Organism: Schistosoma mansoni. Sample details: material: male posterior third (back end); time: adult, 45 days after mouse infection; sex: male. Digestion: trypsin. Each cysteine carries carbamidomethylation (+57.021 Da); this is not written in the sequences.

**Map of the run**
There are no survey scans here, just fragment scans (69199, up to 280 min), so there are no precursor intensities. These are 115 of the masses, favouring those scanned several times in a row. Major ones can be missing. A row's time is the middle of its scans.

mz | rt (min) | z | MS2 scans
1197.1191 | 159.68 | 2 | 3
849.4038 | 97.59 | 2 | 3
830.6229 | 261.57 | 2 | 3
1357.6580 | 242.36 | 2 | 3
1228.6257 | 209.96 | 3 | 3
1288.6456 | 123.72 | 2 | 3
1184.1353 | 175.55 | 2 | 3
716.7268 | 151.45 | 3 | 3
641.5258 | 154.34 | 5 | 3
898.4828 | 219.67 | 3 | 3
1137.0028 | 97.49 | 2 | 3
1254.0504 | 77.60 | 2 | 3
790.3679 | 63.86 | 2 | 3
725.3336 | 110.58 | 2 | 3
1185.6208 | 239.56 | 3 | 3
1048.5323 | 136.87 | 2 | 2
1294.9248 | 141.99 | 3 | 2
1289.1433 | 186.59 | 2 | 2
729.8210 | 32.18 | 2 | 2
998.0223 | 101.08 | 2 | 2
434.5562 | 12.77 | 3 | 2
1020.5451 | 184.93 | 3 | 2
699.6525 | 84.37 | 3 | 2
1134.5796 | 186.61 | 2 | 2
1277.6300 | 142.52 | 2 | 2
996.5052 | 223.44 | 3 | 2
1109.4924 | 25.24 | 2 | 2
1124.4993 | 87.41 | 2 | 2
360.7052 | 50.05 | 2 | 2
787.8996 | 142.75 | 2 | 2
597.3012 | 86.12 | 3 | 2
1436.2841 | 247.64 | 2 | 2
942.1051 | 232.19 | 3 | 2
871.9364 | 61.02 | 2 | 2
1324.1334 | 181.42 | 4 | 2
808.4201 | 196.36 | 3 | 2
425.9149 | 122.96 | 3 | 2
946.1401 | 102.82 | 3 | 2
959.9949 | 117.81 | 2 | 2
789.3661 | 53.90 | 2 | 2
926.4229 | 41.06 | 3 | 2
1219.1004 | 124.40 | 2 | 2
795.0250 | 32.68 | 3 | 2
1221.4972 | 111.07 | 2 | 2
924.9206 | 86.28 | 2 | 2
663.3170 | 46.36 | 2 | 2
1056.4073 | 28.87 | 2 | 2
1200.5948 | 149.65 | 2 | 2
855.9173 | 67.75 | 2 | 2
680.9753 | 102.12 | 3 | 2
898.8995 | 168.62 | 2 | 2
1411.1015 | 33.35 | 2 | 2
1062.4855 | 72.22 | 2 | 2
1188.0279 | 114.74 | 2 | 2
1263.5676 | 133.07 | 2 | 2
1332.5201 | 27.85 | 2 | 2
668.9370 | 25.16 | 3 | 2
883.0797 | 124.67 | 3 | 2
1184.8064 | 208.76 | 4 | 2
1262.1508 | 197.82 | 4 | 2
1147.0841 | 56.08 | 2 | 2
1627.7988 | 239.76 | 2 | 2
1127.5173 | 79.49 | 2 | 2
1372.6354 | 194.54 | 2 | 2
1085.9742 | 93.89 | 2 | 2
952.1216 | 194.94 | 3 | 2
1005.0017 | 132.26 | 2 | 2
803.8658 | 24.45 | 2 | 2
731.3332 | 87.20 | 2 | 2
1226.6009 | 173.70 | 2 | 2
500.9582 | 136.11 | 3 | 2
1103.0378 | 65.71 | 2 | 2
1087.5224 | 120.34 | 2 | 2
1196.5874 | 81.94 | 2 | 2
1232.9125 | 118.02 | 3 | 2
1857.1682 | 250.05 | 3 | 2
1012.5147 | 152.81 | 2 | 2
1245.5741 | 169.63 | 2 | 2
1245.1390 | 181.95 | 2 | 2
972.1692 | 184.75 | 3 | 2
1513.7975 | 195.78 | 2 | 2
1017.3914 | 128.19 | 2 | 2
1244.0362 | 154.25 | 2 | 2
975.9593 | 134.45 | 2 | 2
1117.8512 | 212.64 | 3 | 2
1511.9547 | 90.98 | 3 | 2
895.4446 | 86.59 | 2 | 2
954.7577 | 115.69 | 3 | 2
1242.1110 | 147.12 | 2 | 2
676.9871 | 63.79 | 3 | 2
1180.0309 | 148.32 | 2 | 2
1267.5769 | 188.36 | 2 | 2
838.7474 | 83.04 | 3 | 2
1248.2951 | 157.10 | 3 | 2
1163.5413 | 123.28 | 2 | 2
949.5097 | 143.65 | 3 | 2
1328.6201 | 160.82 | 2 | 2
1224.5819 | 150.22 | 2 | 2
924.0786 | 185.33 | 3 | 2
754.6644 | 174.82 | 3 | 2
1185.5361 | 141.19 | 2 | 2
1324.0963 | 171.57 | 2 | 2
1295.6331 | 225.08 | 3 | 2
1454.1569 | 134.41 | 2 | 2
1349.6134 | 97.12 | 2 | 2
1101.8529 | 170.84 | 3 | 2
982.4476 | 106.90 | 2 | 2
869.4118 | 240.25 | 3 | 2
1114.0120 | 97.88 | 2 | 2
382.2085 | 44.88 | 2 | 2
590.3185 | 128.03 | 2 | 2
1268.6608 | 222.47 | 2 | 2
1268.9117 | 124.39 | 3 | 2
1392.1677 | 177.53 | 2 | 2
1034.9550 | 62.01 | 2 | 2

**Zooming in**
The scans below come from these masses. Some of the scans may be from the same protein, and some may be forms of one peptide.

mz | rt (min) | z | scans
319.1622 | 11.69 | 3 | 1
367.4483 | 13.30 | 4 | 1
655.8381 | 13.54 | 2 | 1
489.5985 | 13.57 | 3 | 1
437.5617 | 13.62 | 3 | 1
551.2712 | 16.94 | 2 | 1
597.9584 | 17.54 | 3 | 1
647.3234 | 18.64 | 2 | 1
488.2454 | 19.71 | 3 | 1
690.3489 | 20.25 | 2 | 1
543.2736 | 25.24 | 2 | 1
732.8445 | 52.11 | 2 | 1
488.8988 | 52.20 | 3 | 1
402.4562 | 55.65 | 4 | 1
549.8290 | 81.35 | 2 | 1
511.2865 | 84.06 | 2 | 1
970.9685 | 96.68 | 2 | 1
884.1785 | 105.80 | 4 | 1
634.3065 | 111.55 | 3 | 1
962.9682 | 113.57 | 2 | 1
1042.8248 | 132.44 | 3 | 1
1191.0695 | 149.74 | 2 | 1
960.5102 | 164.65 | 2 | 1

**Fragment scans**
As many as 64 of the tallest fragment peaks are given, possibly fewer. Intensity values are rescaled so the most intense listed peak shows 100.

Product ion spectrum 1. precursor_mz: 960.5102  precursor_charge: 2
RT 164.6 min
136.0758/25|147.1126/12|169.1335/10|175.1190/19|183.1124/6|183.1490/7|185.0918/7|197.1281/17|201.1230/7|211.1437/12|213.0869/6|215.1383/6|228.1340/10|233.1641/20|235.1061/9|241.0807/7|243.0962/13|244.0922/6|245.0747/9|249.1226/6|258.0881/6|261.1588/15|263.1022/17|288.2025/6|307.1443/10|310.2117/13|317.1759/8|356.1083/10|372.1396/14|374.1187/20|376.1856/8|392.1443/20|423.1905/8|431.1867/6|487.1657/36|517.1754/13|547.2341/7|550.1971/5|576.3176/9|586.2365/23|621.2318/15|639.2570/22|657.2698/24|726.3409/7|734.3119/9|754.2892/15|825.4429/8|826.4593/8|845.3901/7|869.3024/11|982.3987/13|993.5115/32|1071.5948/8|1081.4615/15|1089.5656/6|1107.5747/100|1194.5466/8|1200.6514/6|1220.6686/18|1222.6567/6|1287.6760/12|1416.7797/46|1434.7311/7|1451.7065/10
Best hit: IFDQPVLPSVFSTNSLR [0.90]
Peak assignments:
mz,ion
175.1190,y1
233.1641,a2
261.1588,b2
288.2025,y2
310.2117,internal-PVL
376.1856,b3
1089.5656,y10-H2O
1107.5747,y10
1220.6686,y11
1416.7797,y13

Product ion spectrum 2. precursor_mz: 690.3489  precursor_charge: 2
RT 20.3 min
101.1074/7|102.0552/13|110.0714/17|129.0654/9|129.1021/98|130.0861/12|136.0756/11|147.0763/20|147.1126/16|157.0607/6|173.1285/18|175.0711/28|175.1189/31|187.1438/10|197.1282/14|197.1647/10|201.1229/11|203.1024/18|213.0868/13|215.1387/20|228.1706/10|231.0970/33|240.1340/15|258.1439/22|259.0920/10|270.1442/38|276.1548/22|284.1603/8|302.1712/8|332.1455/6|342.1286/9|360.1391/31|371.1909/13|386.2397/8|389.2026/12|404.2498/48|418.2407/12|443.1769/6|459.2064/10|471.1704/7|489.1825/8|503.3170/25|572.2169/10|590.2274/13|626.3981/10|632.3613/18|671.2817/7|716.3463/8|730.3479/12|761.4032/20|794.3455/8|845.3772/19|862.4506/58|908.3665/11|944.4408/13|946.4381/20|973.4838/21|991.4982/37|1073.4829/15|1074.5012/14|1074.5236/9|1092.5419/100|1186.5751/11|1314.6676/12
Best hit: SSITETEEVKEK [0.99]
Peak assignments:
mz,ion
101.1074,immonium K
102.0552,immonium E
129.1021,y1-H2O
130.0861,y1-NH3
147.0763,a2
147.1126,y1
157.0607,b2-H2O
173.1285,internal-SI-CO
175.0711,b2
187.1438,internal-IT-CO
197.1282,internal-IT-H2O
201.1229,internal-SI
203.1024,internal-TE-CO
213.0868,internal-TE-H2O
215.1387,internal-IT
228.1706,internal-VK
231.0970,internal-TE
258.1439,y2-H2O
259.0920,internal-EE
270.1442,b3-H2O
276.1548,y2
284.1603,internal-SIT-H2O
302.1712,internal-SIT
332.1455,internal-TET
342.1286,internal-ETE-H2O
360.1391,internal-ETE
371.1909,b4-H2O
386.2397,y3-H2O
389.2026,b4
404.2498,y3
459.2064,internal-TEEV
489.1825,internal-ETEE
503.3170,y4
632.3613,y5
761.4032,y6
862.4506,y7
973.4838,y8-H2O
991.4982,y8
1074.5236,y9-H2O
1092.5419,y9

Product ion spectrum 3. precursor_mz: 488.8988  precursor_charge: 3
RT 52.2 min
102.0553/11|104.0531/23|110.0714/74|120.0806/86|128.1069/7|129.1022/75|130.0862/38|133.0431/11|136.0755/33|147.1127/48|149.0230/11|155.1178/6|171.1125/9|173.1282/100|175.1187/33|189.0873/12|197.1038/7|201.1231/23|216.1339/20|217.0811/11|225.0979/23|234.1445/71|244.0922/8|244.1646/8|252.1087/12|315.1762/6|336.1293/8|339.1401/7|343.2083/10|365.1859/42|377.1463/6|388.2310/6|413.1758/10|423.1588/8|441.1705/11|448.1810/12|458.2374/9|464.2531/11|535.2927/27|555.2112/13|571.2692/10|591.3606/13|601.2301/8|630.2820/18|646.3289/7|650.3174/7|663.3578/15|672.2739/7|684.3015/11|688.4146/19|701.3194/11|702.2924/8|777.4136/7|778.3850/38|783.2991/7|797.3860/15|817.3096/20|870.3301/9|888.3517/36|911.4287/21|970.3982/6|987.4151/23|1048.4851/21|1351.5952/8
Best hit: LSESHNFDAVMSK [0.99]
Peak assignments:
mz,ion
102.0553,immonium E
104.0531,immonium M
110.0714,immonium H
120.0806,immonium F
129.1022,y1-H2O
130.0862,y1-NH3
147.1127,y1
171.1125,internal-AV
173.1282,a2
189.0873,internal-SE-CO
197.1038,internal-SH-CO
201.1231,b2
216.1339,y2-H2O
217.0811,internal-SE
225.0979,internal-SH
234.1445,y2
252.1087,internal-HN
339.1401,internal-SHN
365.1859,y3
377.1463,internal-NFD
441.1705,internal-SESH
448.1810,internal-NFDA
464.2531,y4
535.2927,y5
650.3174,y6
797.3860,y7
911.4287,y8
1048.4851,y9
1351.5952,y12

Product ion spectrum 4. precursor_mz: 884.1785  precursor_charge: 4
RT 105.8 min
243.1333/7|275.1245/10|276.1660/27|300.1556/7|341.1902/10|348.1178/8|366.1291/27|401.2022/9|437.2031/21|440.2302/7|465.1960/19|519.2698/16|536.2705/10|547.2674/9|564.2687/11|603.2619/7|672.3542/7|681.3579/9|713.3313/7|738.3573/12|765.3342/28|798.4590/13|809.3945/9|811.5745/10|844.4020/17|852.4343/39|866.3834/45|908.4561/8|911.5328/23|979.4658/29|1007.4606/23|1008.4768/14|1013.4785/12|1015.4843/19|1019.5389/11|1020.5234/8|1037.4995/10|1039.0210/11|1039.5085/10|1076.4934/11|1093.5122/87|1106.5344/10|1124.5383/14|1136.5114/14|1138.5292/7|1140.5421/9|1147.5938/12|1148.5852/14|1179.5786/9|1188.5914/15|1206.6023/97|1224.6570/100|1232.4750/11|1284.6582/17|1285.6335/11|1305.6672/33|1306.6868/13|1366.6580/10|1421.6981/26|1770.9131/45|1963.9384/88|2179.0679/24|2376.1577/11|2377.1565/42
Best hit: GSLDDQNIDLSPTTIGNEEIHHQSEHLIQHR [0.90]
Peak assignments:
mz,ion
440.2302,y3
1019.5389,y8
1039.0210,y17^2
1147.5938,y9
1179.5786,y20-H2O^2
1188.5914,y20^2
1284.6582,y10
1421.6981,y11
1963.9384,y16
2376.1577,y20

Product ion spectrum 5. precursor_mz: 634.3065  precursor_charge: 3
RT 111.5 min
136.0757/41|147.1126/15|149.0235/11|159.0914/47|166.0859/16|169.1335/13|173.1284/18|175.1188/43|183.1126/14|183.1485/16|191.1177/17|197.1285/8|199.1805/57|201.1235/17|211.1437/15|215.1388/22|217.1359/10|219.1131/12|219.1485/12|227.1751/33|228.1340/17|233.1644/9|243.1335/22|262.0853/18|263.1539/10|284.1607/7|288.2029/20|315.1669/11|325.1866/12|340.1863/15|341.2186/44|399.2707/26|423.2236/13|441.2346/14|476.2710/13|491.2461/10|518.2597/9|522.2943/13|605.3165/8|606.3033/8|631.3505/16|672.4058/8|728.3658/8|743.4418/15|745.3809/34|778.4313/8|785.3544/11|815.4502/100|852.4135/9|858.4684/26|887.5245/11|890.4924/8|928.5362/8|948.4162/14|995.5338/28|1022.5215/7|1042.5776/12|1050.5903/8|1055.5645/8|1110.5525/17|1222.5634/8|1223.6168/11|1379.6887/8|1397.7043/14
Best hit: TCLESSLDHINLEVDR [0.99]
Peak assignments:
mz,ion
175.1188,y1
262.0853,b2
518.2597,y4
631.3505,y5
728.3658,y6-NH3
745.3809,y6
858.4684,y7
995.5338,y8
1110.5525,y9
1223.6168,y10
1379.6887,y12-H2O
1397.7043,y12
Likely interfering peptide: LINIPLETVEK [z=2] - y1 147.1126, b2 227.1751, b3 341.2186, y4 476.2710, y5 605.3165, y7 815.4502, y8 928.5362, y9 1042.5776

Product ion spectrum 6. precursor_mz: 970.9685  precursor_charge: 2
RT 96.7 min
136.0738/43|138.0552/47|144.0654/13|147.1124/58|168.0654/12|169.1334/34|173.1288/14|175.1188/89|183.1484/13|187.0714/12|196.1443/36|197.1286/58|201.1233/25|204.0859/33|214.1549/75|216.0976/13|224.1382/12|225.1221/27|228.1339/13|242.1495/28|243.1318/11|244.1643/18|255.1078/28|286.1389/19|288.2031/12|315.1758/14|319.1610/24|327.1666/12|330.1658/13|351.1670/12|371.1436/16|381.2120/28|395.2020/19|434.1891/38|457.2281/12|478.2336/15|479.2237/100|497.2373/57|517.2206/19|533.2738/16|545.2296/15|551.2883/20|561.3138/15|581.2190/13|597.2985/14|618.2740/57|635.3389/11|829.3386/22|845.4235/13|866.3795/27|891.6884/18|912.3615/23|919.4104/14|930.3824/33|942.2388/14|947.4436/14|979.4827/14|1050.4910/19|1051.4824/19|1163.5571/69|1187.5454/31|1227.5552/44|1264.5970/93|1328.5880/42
Best hit: QIGNTVTPTVTFTM[+15.9949]DGDK [0.99]
Peak assignments:
mz,ion
147.1124,y1
214.1549,a2
224.1382,b2-H2O
225.1221,b2-NH3
242.1495,b2
319.1610,y3
395.2020,b4-H2O
434.1891,y4
497.2373,b5-NH3
517.2206,y5-CH4SO
581.2190,y5
618.2740,y6-CH4SO
829.3386,y7
930.3824,y8
1163.5571,y11-CH4SO
1227.5552,y11
1264.5970,y12-CH4SO

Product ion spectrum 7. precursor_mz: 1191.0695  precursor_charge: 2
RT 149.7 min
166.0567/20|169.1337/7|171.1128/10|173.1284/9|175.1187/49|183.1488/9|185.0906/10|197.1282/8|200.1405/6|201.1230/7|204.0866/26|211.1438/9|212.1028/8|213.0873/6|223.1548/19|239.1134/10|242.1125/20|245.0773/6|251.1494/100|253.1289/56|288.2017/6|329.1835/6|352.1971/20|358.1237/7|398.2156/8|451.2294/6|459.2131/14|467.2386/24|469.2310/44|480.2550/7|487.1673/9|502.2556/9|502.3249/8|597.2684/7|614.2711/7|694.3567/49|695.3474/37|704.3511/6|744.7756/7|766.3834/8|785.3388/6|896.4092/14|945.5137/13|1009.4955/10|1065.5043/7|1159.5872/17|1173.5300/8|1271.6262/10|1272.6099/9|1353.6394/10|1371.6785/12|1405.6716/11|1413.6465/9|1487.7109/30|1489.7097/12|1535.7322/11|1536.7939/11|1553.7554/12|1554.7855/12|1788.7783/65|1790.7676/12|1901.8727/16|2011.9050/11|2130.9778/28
Best hit: LHTQLGDESEYVLSDFGSLDR [0.99]
Peak assignments:
mz,ion
171.1128,internal-LG
173.1284,internal-LS-CO
175.1187,y1
201.1230,internal-LS
223.1548,a2
239.1134,internal-HT
245.0773,internal-DE
251.1494,b2
352.1971,b3
480.2550,b4
694.3567,y6
896.4092,y8
1009.4955,y9
1271.6262,y11
1487.7109,y13
1788.7783,y16
1901.8727,y17
2011.9050,y18-H2O
2130.9778,y19

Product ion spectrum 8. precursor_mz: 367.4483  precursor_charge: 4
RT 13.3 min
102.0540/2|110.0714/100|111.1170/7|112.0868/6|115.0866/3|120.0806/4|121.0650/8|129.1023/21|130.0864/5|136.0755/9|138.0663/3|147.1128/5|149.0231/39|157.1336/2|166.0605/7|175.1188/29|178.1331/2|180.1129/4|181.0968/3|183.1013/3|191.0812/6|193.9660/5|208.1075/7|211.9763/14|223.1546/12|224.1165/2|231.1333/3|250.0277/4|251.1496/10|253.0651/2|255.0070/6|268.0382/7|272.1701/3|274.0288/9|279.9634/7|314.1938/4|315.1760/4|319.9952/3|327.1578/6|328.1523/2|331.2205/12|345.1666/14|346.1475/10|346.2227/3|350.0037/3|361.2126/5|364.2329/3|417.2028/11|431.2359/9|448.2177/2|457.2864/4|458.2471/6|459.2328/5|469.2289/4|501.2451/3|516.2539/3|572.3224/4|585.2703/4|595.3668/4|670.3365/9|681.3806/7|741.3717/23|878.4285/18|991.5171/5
Best hit: QPHIIHAHSDRR [0.99]
Peak assignments:
mz,ion
110.0714,immonium H
112.0868,immonium R-NH3
175.1188,y1
208.1075,b2-H2O
223.1546,internal-HI-CO
224.1165,y5^3
251.1496,internal-HI
314.1938,y2-NH3
327.1578,y5-NH3^2
331.2205,y2
345.1666,b3-H2O
346.1475,b3-NH3
364.2329,internal-HII
458.2471,b4-H2O
459.2328,b4-NH3
516.2539,y4-NH3
572.3224,b5-NH3
670.3365,y5
741.3717,y6
878.4285,y7
991.5171,y8

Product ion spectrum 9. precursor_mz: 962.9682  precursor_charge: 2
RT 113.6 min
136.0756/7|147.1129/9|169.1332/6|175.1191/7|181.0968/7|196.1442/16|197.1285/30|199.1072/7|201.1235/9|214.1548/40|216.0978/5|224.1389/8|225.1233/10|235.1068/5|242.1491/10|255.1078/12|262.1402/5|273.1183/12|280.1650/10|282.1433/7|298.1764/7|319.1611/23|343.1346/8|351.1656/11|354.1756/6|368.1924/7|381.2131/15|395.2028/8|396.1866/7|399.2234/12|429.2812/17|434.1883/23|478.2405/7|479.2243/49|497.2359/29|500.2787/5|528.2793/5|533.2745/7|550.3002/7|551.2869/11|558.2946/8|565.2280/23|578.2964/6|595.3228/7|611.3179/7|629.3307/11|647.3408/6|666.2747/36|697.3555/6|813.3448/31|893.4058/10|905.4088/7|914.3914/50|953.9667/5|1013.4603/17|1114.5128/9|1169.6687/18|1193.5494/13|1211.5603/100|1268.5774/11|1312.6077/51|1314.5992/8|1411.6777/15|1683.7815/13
Against scan 6, the neutral mass is about 16.00 Da lighter. Recurring here: that scan's b2, y1, y3 and y4. Shifted by that mass: that scan's y5 to 565.2280, y7 to 813.3448, y8 to 914.3914, y11 to 1211.5603.
Best hit: QIGNTVTPTVTFTMDGDK [0.99]
Peak assignments:
mz,ion
147.1129,y1
181.0968,internal-TP-H2O
199.1072,internal-TP
201.1235,internal-TV
214.1548,a2
216.0978,internal-NT
224.1389,b2-H2O
225.1233,b2-NH3
242.1491,b2
255.1078,internal-GNT-H2O
262.1402,y2
273.1183,internal-GNT
280.1650,internal-VTP-H2O
282.1433,b3-NH3
298.1764,internal-VTP
319.1611,y3
395.2028,b4-H2O
396.1866,b4-NH3
399.2234,internal-TVTP
434.1883,y4
497.2359,b5-NH3
565.2280,y5
595.3228,b6-H2O
647.3408,internal-PTVTFT
666.2747,y6
697.3555,b7-NH3
813.3448,y7
914.3914,y8
953.9667,precursor-H2O^2
1013.4603,y9
1114.5128,y10
1193.5494,y11-H2O
1211.5603,y11
1312.6077,y12
1411.6777,y13
1683.7815,y16

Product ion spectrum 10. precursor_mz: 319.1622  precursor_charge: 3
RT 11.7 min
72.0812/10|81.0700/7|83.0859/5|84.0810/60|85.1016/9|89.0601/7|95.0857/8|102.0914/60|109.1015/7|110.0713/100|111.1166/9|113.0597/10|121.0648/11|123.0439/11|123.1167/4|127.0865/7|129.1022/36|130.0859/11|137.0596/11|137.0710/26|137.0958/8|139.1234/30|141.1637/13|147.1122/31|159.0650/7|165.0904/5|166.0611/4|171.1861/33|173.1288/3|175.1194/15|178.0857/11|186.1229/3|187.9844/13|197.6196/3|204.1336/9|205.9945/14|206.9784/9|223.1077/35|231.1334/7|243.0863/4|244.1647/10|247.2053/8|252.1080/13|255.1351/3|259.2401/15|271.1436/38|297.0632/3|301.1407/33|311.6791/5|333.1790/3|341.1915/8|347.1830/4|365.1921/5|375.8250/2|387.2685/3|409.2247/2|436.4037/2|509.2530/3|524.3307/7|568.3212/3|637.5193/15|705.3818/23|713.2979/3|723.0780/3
Best hit: SYHNLHGK [0.98]
Peak assignments:
mz,ion
84.0810,immonium K-NH3
110.0713,immonium H
129.1022,y1-H2O
130.0859,y1-NH3
147.1122,y1
186.1229,y2-H2O
204.1336,y2
223.1077,a2
341.1915,y3
365.1921,internal-HNL
568.3212,y5
705.3818,y6

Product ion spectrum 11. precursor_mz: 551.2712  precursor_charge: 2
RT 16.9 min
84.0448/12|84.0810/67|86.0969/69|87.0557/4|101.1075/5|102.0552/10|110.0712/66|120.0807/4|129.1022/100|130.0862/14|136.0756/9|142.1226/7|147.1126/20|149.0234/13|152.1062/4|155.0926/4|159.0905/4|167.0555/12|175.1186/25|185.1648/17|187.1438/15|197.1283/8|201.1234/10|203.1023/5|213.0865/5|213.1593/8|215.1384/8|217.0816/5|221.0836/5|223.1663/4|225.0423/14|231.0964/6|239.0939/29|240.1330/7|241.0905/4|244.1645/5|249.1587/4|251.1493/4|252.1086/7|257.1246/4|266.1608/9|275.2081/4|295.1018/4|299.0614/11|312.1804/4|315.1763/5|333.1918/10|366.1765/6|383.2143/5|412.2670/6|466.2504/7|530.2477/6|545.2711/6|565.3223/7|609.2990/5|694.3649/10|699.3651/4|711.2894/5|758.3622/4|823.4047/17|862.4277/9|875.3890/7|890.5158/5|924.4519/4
Best hit: LTEEVM[+15.9949]AHR [0.99]
Peak assignments:
mz,ion
84.0448,immonium E-H2O
86.0969,immonium L/I
102.0552,immonium E
110.0712,immonium H
175.1186,y1
187.1438,a2
197.1283,b2-H2O
215.1384,b2
312.1804,y2
383.2143,y3
466.2504,y4-CH4SO
530.2477,y4
565.3223,y5-CH4SO
694.3649,y6-CH4SO
758.3622,y6
823.4047,y7-CH4SO
924.4519,y8-CH4SO

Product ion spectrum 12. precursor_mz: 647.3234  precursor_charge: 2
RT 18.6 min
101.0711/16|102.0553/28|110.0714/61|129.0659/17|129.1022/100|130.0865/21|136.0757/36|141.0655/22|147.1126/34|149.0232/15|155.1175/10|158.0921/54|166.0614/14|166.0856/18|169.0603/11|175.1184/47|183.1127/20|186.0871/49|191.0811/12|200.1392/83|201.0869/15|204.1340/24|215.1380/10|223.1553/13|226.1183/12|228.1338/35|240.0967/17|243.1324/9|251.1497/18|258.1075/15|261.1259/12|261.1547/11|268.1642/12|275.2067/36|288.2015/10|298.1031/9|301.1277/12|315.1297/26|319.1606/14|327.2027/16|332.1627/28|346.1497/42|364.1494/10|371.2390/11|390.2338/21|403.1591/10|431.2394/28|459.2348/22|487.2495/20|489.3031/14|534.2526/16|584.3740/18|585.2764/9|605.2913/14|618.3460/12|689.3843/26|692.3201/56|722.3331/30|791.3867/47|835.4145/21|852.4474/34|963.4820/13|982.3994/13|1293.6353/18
Best hit: [-17.0265]-QPHIIHAHSDR [0.99]
Peak assignments:
mz,ion
101.0711,immonium Q
110.0714,immonium H
158.0921,y1-NH3
175.1184,y1
191.0811,b2-H2O
346.1497,b3
431.2394,a4
459.2348,b4
585.2764,y5
722.3331,y6
835.4145,y7
1293.6353,precursor

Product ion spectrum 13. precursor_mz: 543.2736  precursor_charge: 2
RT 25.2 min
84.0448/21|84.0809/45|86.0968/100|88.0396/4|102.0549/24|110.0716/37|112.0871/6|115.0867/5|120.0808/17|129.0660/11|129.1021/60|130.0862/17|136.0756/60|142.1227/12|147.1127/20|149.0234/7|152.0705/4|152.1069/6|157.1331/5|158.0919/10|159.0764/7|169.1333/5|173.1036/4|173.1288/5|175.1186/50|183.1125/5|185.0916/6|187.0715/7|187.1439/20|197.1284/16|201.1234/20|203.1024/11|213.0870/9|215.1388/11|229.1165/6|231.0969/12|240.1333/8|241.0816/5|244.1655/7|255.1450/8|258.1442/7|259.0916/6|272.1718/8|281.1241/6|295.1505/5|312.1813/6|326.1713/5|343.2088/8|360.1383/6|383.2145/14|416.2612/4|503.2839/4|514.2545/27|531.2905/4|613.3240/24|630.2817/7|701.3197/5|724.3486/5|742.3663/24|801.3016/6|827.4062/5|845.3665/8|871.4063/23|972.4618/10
Relative to scan 11, the neutral mass is about 16.00 Da lighter. The peaks in common include scan 11's b2, y1, y2 and y3. Shifted by that mass: scan 11's y4 to 514.2545, y6 to 742.3663.
Best hit: LTEEVMAHR [0.99]
Peak assignments:
mz,ion
84.0448,immonium E-H2O
86.0968,immonium L/I
102.0549,immonium E
110.0716,immonium H
112.0871,immonium R-NH3
158.0919,y1-NH3
175.1186,y1
187.1439,a2
197.1284,b2-H2O
201.1234,internal-EV-CO
203.1024,internal-TE-CO
213.0870,internal-TE-H2O
215.1388,b2
229.1165,internal-EV
231.0969,internal-TE
241.0816,internal-EE-H2O
259.0916,internal-EE
295.1505,y2-NH3
312.1813,y2
326.1713,b3-H2O
360.1383,internal-TEE
383.2145,y3
514.2545,y4
613.3240,y5
724.3486,y6-H2O
742.3663,y6
871.4063,y7
972.4618,y8

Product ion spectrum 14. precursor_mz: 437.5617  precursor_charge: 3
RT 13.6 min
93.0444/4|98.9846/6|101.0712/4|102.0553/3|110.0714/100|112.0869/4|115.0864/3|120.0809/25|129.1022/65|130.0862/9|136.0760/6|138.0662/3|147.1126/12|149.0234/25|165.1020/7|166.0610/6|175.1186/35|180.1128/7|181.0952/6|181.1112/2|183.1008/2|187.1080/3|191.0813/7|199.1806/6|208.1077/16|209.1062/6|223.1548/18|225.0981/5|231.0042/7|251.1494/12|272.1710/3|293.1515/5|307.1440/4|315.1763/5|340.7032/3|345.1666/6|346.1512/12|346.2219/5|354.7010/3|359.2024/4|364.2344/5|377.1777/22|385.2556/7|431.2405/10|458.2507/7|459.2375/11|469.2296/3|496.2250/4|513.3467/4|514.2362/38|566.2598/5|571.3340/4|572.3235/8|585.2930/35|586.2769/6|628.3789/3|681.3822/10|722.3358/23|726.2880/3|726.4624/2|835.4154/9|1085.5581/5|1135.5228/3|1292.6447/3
Compared with scan 12, this peptide measures about 17.03 Da heavier. The peaks in common include scan 12's y1, y6 and y7.
Best hit: QPHIIHAHSDR [0.99]
Peak assignments:
mz,ion
101.0712,a1
110.0714,immonium H
112.0869,immonium R-NH3
175.1186,y1
208.1077,b2-H2O
223.1548,internal-HI-CO
225.0981,internal-HS
251.1494,internal-HI
345.1666,b3-H2O
346.1512,b3-NH3
354.7010,b6-H2O^2
364.2344,internal-HII
377.1777,y3
458.2507,b4-H2O
459.2375,b4-NH3
496.2250,y4-H2O
514.2362,y4
571.3340,b5-H2O
572.3235,b5-NH3
722.3358,y6
835.4154,y7
1085.5581,y9

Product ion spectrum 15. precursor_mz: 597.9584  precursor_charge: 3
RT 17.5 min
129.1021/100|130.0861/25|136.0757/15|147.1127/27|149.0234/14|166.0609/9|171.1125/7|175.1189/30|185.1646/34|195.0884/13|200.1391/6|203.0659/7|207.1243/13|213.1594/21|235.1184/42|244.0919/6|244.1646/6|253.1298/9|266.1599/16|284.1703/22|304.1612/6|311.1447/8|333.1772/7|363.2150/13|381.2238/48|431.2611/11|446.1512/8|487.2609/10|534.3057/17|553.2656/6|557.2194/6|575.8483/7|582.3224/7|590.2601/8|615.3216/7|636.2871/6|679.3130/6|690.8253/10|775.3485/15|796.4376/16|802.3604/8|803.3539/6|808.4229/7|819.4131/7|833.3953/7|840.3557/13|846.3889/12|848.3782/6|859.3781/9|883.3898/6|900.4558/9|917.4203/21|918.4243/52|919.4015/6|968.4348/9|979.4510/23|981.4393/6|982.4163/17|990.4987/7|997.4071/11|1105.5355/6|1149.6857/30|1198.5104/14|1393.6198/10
Best hit: KSDENIN[+0.9840]GHSNLTPHK [0.90]
Peak assignments:
mz,ion
129.1021,y1-H2O
130.0861,y1-NH3
147.1127,y1
266.1599,y2-H2O
284.1703,y2
363.2150,y3-H2O
381.2238,y3
446.1512,internal-SDEN
553.2656,y10^2
557.2194,b5-NH3
590.2601,b11-H2O^2
796.4376,y7
802.3604,b7
859.3781,b8
990.4987,y9
1105.5355,y10
1393.6198,b13-H2O

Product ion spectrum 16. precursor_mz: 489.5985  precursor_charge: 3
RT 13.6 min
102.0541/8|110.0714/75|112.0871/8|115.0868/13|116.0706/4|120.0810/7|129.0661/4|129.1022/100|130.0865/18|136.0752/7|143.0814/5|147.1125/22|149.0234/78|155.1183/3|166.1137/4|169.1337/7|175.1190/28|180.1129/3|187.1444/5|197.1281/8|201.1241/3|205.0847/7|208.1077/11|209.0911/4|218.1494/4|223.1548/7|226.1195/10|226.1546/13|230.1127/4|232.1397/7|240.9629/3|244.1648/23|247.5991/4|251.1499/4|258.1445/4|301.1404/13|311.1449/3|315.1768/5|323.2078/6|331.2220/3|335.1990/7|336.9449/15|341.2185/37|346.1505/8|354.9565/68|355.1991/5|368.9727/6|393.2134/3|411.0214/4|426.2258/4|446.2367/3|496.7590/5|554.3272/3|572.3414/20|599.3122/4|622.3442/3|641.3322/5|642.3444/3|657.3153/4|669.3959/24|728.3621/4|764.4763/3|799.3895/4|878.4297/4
Best hit: QPHIIHAHSDRR [0.40]; or VKKDDAQQVNPPK [0.30]
Peak assignments (first sequence):
mz,ion
110.0714,immonium H
112.0871,immonium R-NH3
166.1137,y2^2
175.1190,y1
208.1077,b2-H2O
209.0911,b2-NH3
226.1195,b2
331.2220,y2
346.1505,b3-NH3
355.1991,b6-NH3^2
878.4297,y7

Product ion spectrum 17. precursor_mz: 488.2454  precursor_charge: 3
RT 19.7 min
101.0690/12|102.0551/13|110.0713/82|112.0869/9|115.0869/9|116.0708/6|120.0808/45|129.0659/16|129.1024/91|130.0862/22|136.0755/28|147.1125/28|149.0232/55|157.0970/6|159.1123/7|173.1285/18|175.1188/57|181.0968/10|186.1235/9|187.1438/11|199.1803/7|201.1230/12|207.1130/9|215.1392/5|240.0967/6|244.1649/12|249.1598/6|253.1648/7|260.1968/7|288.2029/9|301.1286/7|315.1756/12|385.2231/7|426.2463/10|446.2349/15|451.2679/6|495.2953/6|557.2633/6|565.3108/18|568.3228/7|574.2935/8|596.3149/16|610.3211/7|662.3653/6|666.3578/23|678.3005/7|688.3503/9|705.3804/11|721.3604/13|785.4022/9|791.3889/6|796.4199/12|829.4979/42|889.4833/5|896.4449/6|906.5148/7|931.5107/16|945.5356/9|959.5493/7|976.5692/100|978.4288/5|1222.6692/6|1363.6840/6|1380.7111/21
Best hit: LRDM[+15.9949]QHTNYLR [0.99]
Peak assignments:
mz,ion
110.0713,immonium H
112.0869,immonium R-NH3
136.0755,immonium Y
175.1188,y1
253.1648,b2-NH3
288.2029,y2
385.2231,b3
451.2679,y3
565.3108,y4
596.3149,b5-CH4SO
666.3578,y5
785.4022,y6-H2O

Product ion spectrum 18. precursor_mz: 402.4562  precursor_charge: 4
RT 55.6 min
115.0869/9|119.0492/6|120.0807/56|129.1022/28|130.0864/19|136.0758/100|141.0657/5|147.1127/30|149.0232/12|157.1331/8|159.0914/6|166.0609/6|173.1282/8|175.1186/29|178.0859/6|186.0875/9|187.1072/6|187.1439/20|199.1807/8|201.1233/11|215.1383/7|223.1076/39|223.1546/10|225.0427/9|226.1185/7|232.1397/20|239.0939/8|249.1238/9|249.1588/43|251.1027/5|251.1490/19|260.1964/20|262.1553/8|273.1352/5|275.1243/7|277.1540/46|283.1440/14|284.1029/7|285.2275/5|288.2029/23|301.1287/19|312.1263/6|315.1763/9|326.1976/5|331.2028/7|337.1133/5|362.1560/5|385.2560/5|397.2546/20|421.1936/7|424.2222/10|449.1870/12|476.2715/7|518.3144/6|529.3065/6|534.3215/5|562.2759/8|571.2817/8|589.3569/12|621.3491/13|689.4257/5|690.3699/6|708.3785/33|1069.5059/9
Best hit: IYFPQSYSSHHLK [0.99]
Peak assignments:
mz,ion
120.0807,immonium F
129.1022,y1-H2O
130.0864,y1-NH3
136.0758,immonium Y
147.1127,y1
223.1076,internal-SY-CO
223.1546,internal-HL-CO
226.1185,internal-PQ
249.1588,a2
251.1027,internal-SY
251.1490,internal-HL
260.1964,y2
275.1243,internal-HH
277.1540,b2
362.1560,internal-SHH
397.2546,y3
424.2222,b3
449.1870,internal-SSHH
621.3491,y5
690.3699,y6-H2O
708.3785,y6
1069.5059,y9-NH3

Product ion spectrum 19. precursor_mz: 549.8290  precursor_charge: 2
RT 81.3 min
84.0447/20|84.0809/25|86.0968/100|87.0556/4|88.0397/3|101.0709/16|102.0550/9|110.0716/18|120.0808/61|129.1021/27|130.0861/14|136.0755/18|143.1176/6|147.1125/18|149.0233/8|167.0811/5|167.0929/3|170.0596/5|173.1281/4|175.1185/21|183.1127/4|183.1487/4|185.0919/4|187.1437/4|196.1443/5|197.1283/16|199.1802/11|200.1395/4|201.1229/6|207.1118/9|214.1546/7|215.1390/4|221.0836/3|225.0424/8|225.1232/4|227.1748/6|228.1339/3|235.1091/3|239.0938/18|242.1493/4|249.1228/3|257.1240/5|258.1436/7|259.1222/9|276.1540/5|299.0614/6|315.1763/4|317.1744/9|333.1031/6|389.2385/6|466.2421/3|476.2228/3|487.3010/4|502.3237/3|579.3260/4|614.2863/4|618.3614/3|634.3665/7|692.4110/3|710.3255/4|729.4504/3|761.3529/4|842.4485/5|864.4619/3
Best hit: QLQNLLLEK [0.99]
Peak assignments:
mz,ion
84.0447,immonium E-H2O
84.0809,immonium K-NH3
86.0968,immonium L/I
87.0556,immonium N
101.0709,a1
102.0550,immonium E
129.1021,y1-H2O
130.0861,y1-NH3
147.1125,y1
214.1546,a2
225.1232,b2-NH3
242.1493,b2
258.1436,y2-H2O
276.1540,y2
389.2385,y3
466.2421,b4-H2O
502.3237,y4
579.3260,b5-H2O
692.4110,b6-H2O
729.4504,y6

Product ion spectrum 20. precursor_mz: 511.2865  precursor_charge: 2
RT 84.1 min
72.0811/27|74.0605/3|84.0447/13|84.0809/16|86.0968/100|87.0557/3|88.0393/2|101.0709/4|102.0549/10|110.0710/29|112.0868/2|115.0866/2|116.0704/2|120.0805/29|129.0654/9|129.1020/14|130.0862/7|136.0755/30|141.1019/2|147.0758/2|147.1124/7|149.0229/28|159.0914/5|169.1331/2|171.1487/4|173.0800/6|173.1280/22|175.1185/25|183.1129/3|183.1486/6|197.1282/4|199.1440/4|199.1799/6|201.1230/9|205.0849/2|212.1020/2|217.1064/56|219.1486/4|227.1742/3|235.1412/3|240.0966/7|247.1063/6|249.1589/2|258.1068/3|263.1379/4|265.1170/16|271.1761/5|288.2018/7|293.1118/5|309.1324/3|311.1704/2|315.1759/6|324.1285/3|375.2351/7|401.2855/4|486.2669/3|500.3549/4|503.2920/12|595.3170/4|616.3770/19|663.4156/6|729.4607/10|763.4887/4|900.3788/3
Best hit: EYILQSLR [0.99]
Peak assignments:
mz,ion
84.0447,immonium E-H2O
86.0968,immonium L/I
101.0709,immonium Q
102.0549,a1
112.0868,immonium R-NH3
136.0755,immonium Y
175.1185,y1
265.1170,a2
271.1761,y2-NH3
288.2018,y2
293.1118,b2
375.2351,y3
486.2669,y4-NH3
503.2920,y4
616.3770,y5
729.4607,y6

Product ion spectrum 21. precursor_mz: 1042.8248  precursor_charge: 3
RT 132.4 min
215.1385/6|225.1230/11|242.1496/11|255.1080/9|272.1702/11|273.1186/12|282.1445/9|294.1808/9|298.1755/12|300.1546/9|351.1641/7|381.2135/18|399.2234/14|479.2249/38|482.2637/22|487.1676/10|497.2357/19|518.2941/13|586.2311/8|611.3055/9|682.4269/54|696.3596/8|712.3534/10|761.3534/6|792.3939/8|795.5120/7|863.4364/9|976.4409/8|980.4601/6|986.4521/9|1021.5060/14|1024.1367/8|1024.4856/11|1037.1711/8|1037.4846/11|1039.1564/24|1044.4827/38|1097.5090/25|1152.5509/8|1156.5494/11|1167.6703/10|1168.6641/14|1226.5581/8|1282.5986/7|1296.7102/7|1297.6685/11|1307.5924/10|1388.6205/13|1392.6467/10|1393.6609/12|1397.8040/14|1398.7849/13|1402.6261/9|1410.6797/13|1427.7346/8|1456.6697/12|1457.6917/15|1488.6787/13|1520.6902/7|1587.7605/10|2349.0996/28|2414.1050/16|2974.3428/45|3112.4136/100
Best hit: QIGNTVTPTVTFTMDGDKM[+15.9949]TM[+15.9949]LTESTFK [0.55]
Peak assignments:
mz,ion
225.1230,b2-NH3
242.1496,b2
282.1445,b3-NH3
294.1808,y2
482.2637,y4
497.2357,b5-NH3
611.3055,y5
696.3596,b7-H2O
712.3534,y6
1156.5494,y10-CH4SO
1520.6902,y13
2349.0996,y21-CH4SO

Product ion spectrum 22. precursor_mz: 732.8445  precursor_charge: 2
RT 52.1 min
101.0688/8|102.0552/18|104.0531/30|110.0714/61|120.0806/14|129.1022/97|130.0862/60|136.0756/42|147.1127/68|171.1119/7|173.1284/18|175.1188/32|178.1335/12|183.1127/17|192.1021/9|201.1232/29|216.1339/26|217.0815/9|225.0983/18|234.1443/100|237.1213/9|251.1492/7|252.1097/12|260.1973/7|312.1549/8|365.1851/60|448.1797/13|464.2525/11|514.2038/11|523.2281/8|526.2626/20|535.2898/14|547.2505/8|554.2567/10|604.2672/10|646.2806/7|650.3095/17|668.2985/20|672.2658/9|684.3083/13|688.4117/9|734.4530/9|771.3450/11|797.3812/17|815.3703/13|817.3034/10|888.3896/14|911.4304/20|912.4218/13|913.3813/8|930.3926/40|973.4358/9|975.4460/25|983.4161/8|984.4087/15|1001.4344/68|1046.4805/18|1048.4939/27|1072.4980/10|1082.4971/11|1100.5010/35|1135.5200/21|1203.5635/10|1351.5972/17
The same neutral mass as scan 3, in a different charge state and at about the same time. Recurring here: scan 3's y3, y4, y5, y6, y7, y8, y9 and y12.
Best hit: LSESHNFDAVMSK [0.99]
Peak assignments:
mz,ion
102.0552,immonium E
104.0531,immonium M
110.0714,immonium H
120.0806,immonium F
129.1022,y1-H2O
130.0862,y1-NH3
147.1127,y1
171.1119,internal-AV
173.1284,a2
183.1127,b2-H2O
201.1232,b2
216.1339,y2-H2O
217.0815,internal-SE
225.0983,internal-SH
234.1443,y2
252.1097,internal-HN
312.1549,b3-H2O
365.1851,y3
448.1797,internal-NFDA
464.2525,y4
514.2038,internal-HNFD
526.2626,a5
535.2898,y5
554.2567,b5
650.3095,y6
668.2985,b6
797.3812,y7
815.3703,b7
911.4304,y8
930.3926,b8
973.4358,a9
983.4161,b9-H2O
984.4087,b9-NH3
1001.4344,b9
1048.4939,y9
1072.4980,a10
1082.4971,b10-H2O
1100.5010,b10
1135.5200,y10
1351.5972,y12

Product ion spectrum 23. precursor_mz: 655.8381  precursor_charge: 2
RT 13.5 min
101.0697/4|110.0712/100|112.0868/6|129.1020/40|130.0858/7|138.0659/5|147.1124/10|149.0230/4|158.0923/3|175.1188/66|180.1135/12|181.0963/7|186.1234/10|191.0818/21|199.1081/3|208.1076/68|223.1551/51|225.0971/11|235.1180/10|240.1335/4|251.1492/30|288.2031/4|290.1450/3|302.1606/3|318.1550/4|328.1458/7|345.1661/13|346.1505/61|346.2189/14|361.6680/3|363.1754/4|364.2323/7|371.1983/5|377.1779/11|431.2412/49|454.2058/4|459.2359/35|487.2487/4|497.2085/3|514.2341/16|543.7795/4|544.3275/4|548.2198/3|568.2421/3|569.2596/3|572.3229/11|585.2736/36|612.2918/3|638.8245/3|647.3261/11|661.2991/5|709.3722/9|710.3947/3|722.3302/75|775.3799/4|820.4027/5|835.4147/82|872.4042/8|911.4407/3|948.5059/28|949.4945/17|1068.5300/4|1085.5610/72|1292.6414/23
Same neutral mass as scan 14, in a different charge state and at about the same time. Recurring here: scan 14's y1, y3, y4, y6, y7 and y9.
Best hit: QPHIIHAHSDR [0.99]
Peak assignments:
mz,ion
101.0697,a1
110.0712,immonium H
112.0868,immonium R-NH3
158.0923,y1-NH3
175.1188,y1
208.1076,b2-H2O
223.1551,internal-HI-CO
225.0971,internal-HS
235.1180,internal-PH
251.1492,internal-HI
290.1450,y2
345.1661,b3-H2O
346.1505,b3-NH3
361.6680,y6^2
363.1754,b3
364.2323,internal-HII
377.1779,y3
459.2359,b4-NH3
497.2085,y4-NH3
514.2341,y4
568.2421,y5-NH3
572.3229,b5-NH3
585.2736,y5
647.3261,precursor-NH3^2
709.3722,b6-NH3
722.3302,y6
835.4147,y7
948.5059,y8
1068.5300,y9-NH3
1085.5610,y9

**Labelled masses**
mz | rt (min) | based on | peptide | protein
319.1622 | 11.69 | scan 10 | SYHNLHGK | Centrosomal protein of 162 kDa (A0A3Q0KD41)
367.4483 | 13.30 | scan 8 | QPHIIHAHSDRR | Centrosomal protein of 162 kDa (A0A3Q0KD41)
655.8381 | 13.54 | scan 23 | QPHIIHAHSDR | Centrosomal protein of 162 kDa (A0A3Q0KD41)
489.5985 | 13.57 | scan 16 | QPHIIHAHSDRR (only a guess) | Centrosomal protein of 162 kDa (A0A3Q0KD41), if the peptide is right
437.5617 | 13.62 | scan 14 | QPHIIHAHSDR | Centrosomal protein of 162 kDa (A0A3Q0KD41)
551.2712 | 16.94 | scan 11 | LTEEVM[+15.9949]AHR | Centrosomal protein of 162 kDa (A0A3Q0KD41)
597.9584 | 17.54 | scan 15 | KSDENIN[+0.9840]GHSNLTPHK | Centrosomal protein of 162 kDa (A0A3Q0KD41)
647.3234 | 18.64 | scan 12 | [-17.0265]-QPHIIHAHSDR | Centrosomal protein of 162 kDa (A0A3Q0KD41)
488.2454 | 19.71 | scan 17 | LRDM[+15.9949]QHTNYLR | Centrosomal protein of 162 kDa (A0A3Q0KD41)
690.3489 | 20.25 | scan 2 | SSITETEEVKEK | Centrosomal protein of 162 kDa (A0A3Q0KD41)
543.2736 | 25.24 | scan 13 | LTEEVMAHR | Centrosomal protein of 162 kDa (A0A3Q0KD41)
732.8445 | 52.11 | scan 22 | LSESHNFDAVMSK | 14 kDa fatty acid-binding protein (P29498)
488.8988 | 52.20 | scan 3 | LSESHNFDAVMSK | 14 kDa fatty acid-binding protein (P29498)
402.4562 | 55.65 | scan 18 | IYFPQSYSSHHLK | Centrosomal protein of 162 kDa (A0A3Q0KD41)
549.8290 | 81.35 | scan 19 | QLQNLLLEK | Centrosomal protein of 162 kDa (A0A3Q0KD41)
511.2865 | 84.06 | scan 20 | EYILQSLR | Centrosomal protein of 162 kDa (A0A3Q0KD41)
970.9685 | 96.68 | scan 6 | QIGNTVTPTVTFTM[+15.9949]DGDK | 14 kDa fatty acid-binding protein (P29498)
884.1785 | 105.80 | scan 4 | GSLDDQNIDLSPTTIGNEEIHHQSEHLIQHR | Centrosomal protein of 162 kDa (A0A3Q0KD41)
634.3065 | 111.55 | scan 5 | TCLESSLDHINLEVDR | Centrosomal protein of 162 kDa (A0A3Q0KD41)
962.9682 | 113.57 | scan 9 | QIGNTVTPTVTFTMDGDK | 14 kDa fatty acid-binding protein (P29498)
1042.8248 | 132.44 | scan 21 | QIGNTVTPTVTFTMDGDKM[+15.9949]TM[+15.9949]LTESTFK (uncertain) | 14 kDa fatty acid-binding protein (P29498), if the peptide is right
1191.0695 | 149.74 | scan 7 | LHTQLGDESEYVLSDFGSLDR | Centrosomal protein of 162 kDa (A0A3Q0KD41)
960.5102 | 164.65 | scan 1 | IFDQPVLPSVFSTNSLR | Centrosomal protein of 162 kDa (A0A3Q0KD41)

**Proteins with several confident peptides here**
- Scans 1, 2, 4, 5, 7, 8, 10, 11, 12, 13, 14, 15, 17, 18, 19, 20 and 23: 14 peptides of Centrosomal protein of 162 kDa (A0A3Q0KD41). These scans cover residues 99-110, 165-180, 261-269, 311-318, 341-348, 388-396, 436-456, 540-570, 678-694, 771-793, 805-817 and 822-837 of its 847 residues. Scan 16 may belong here too.
- Scans 3, 6, 9 and 22: 2 peptides of 14 kDa fatty acid-binding protein (P29498). These scans cover residues 10-22 and 31-48 of its 133 residues. Scan 21 may belong here too.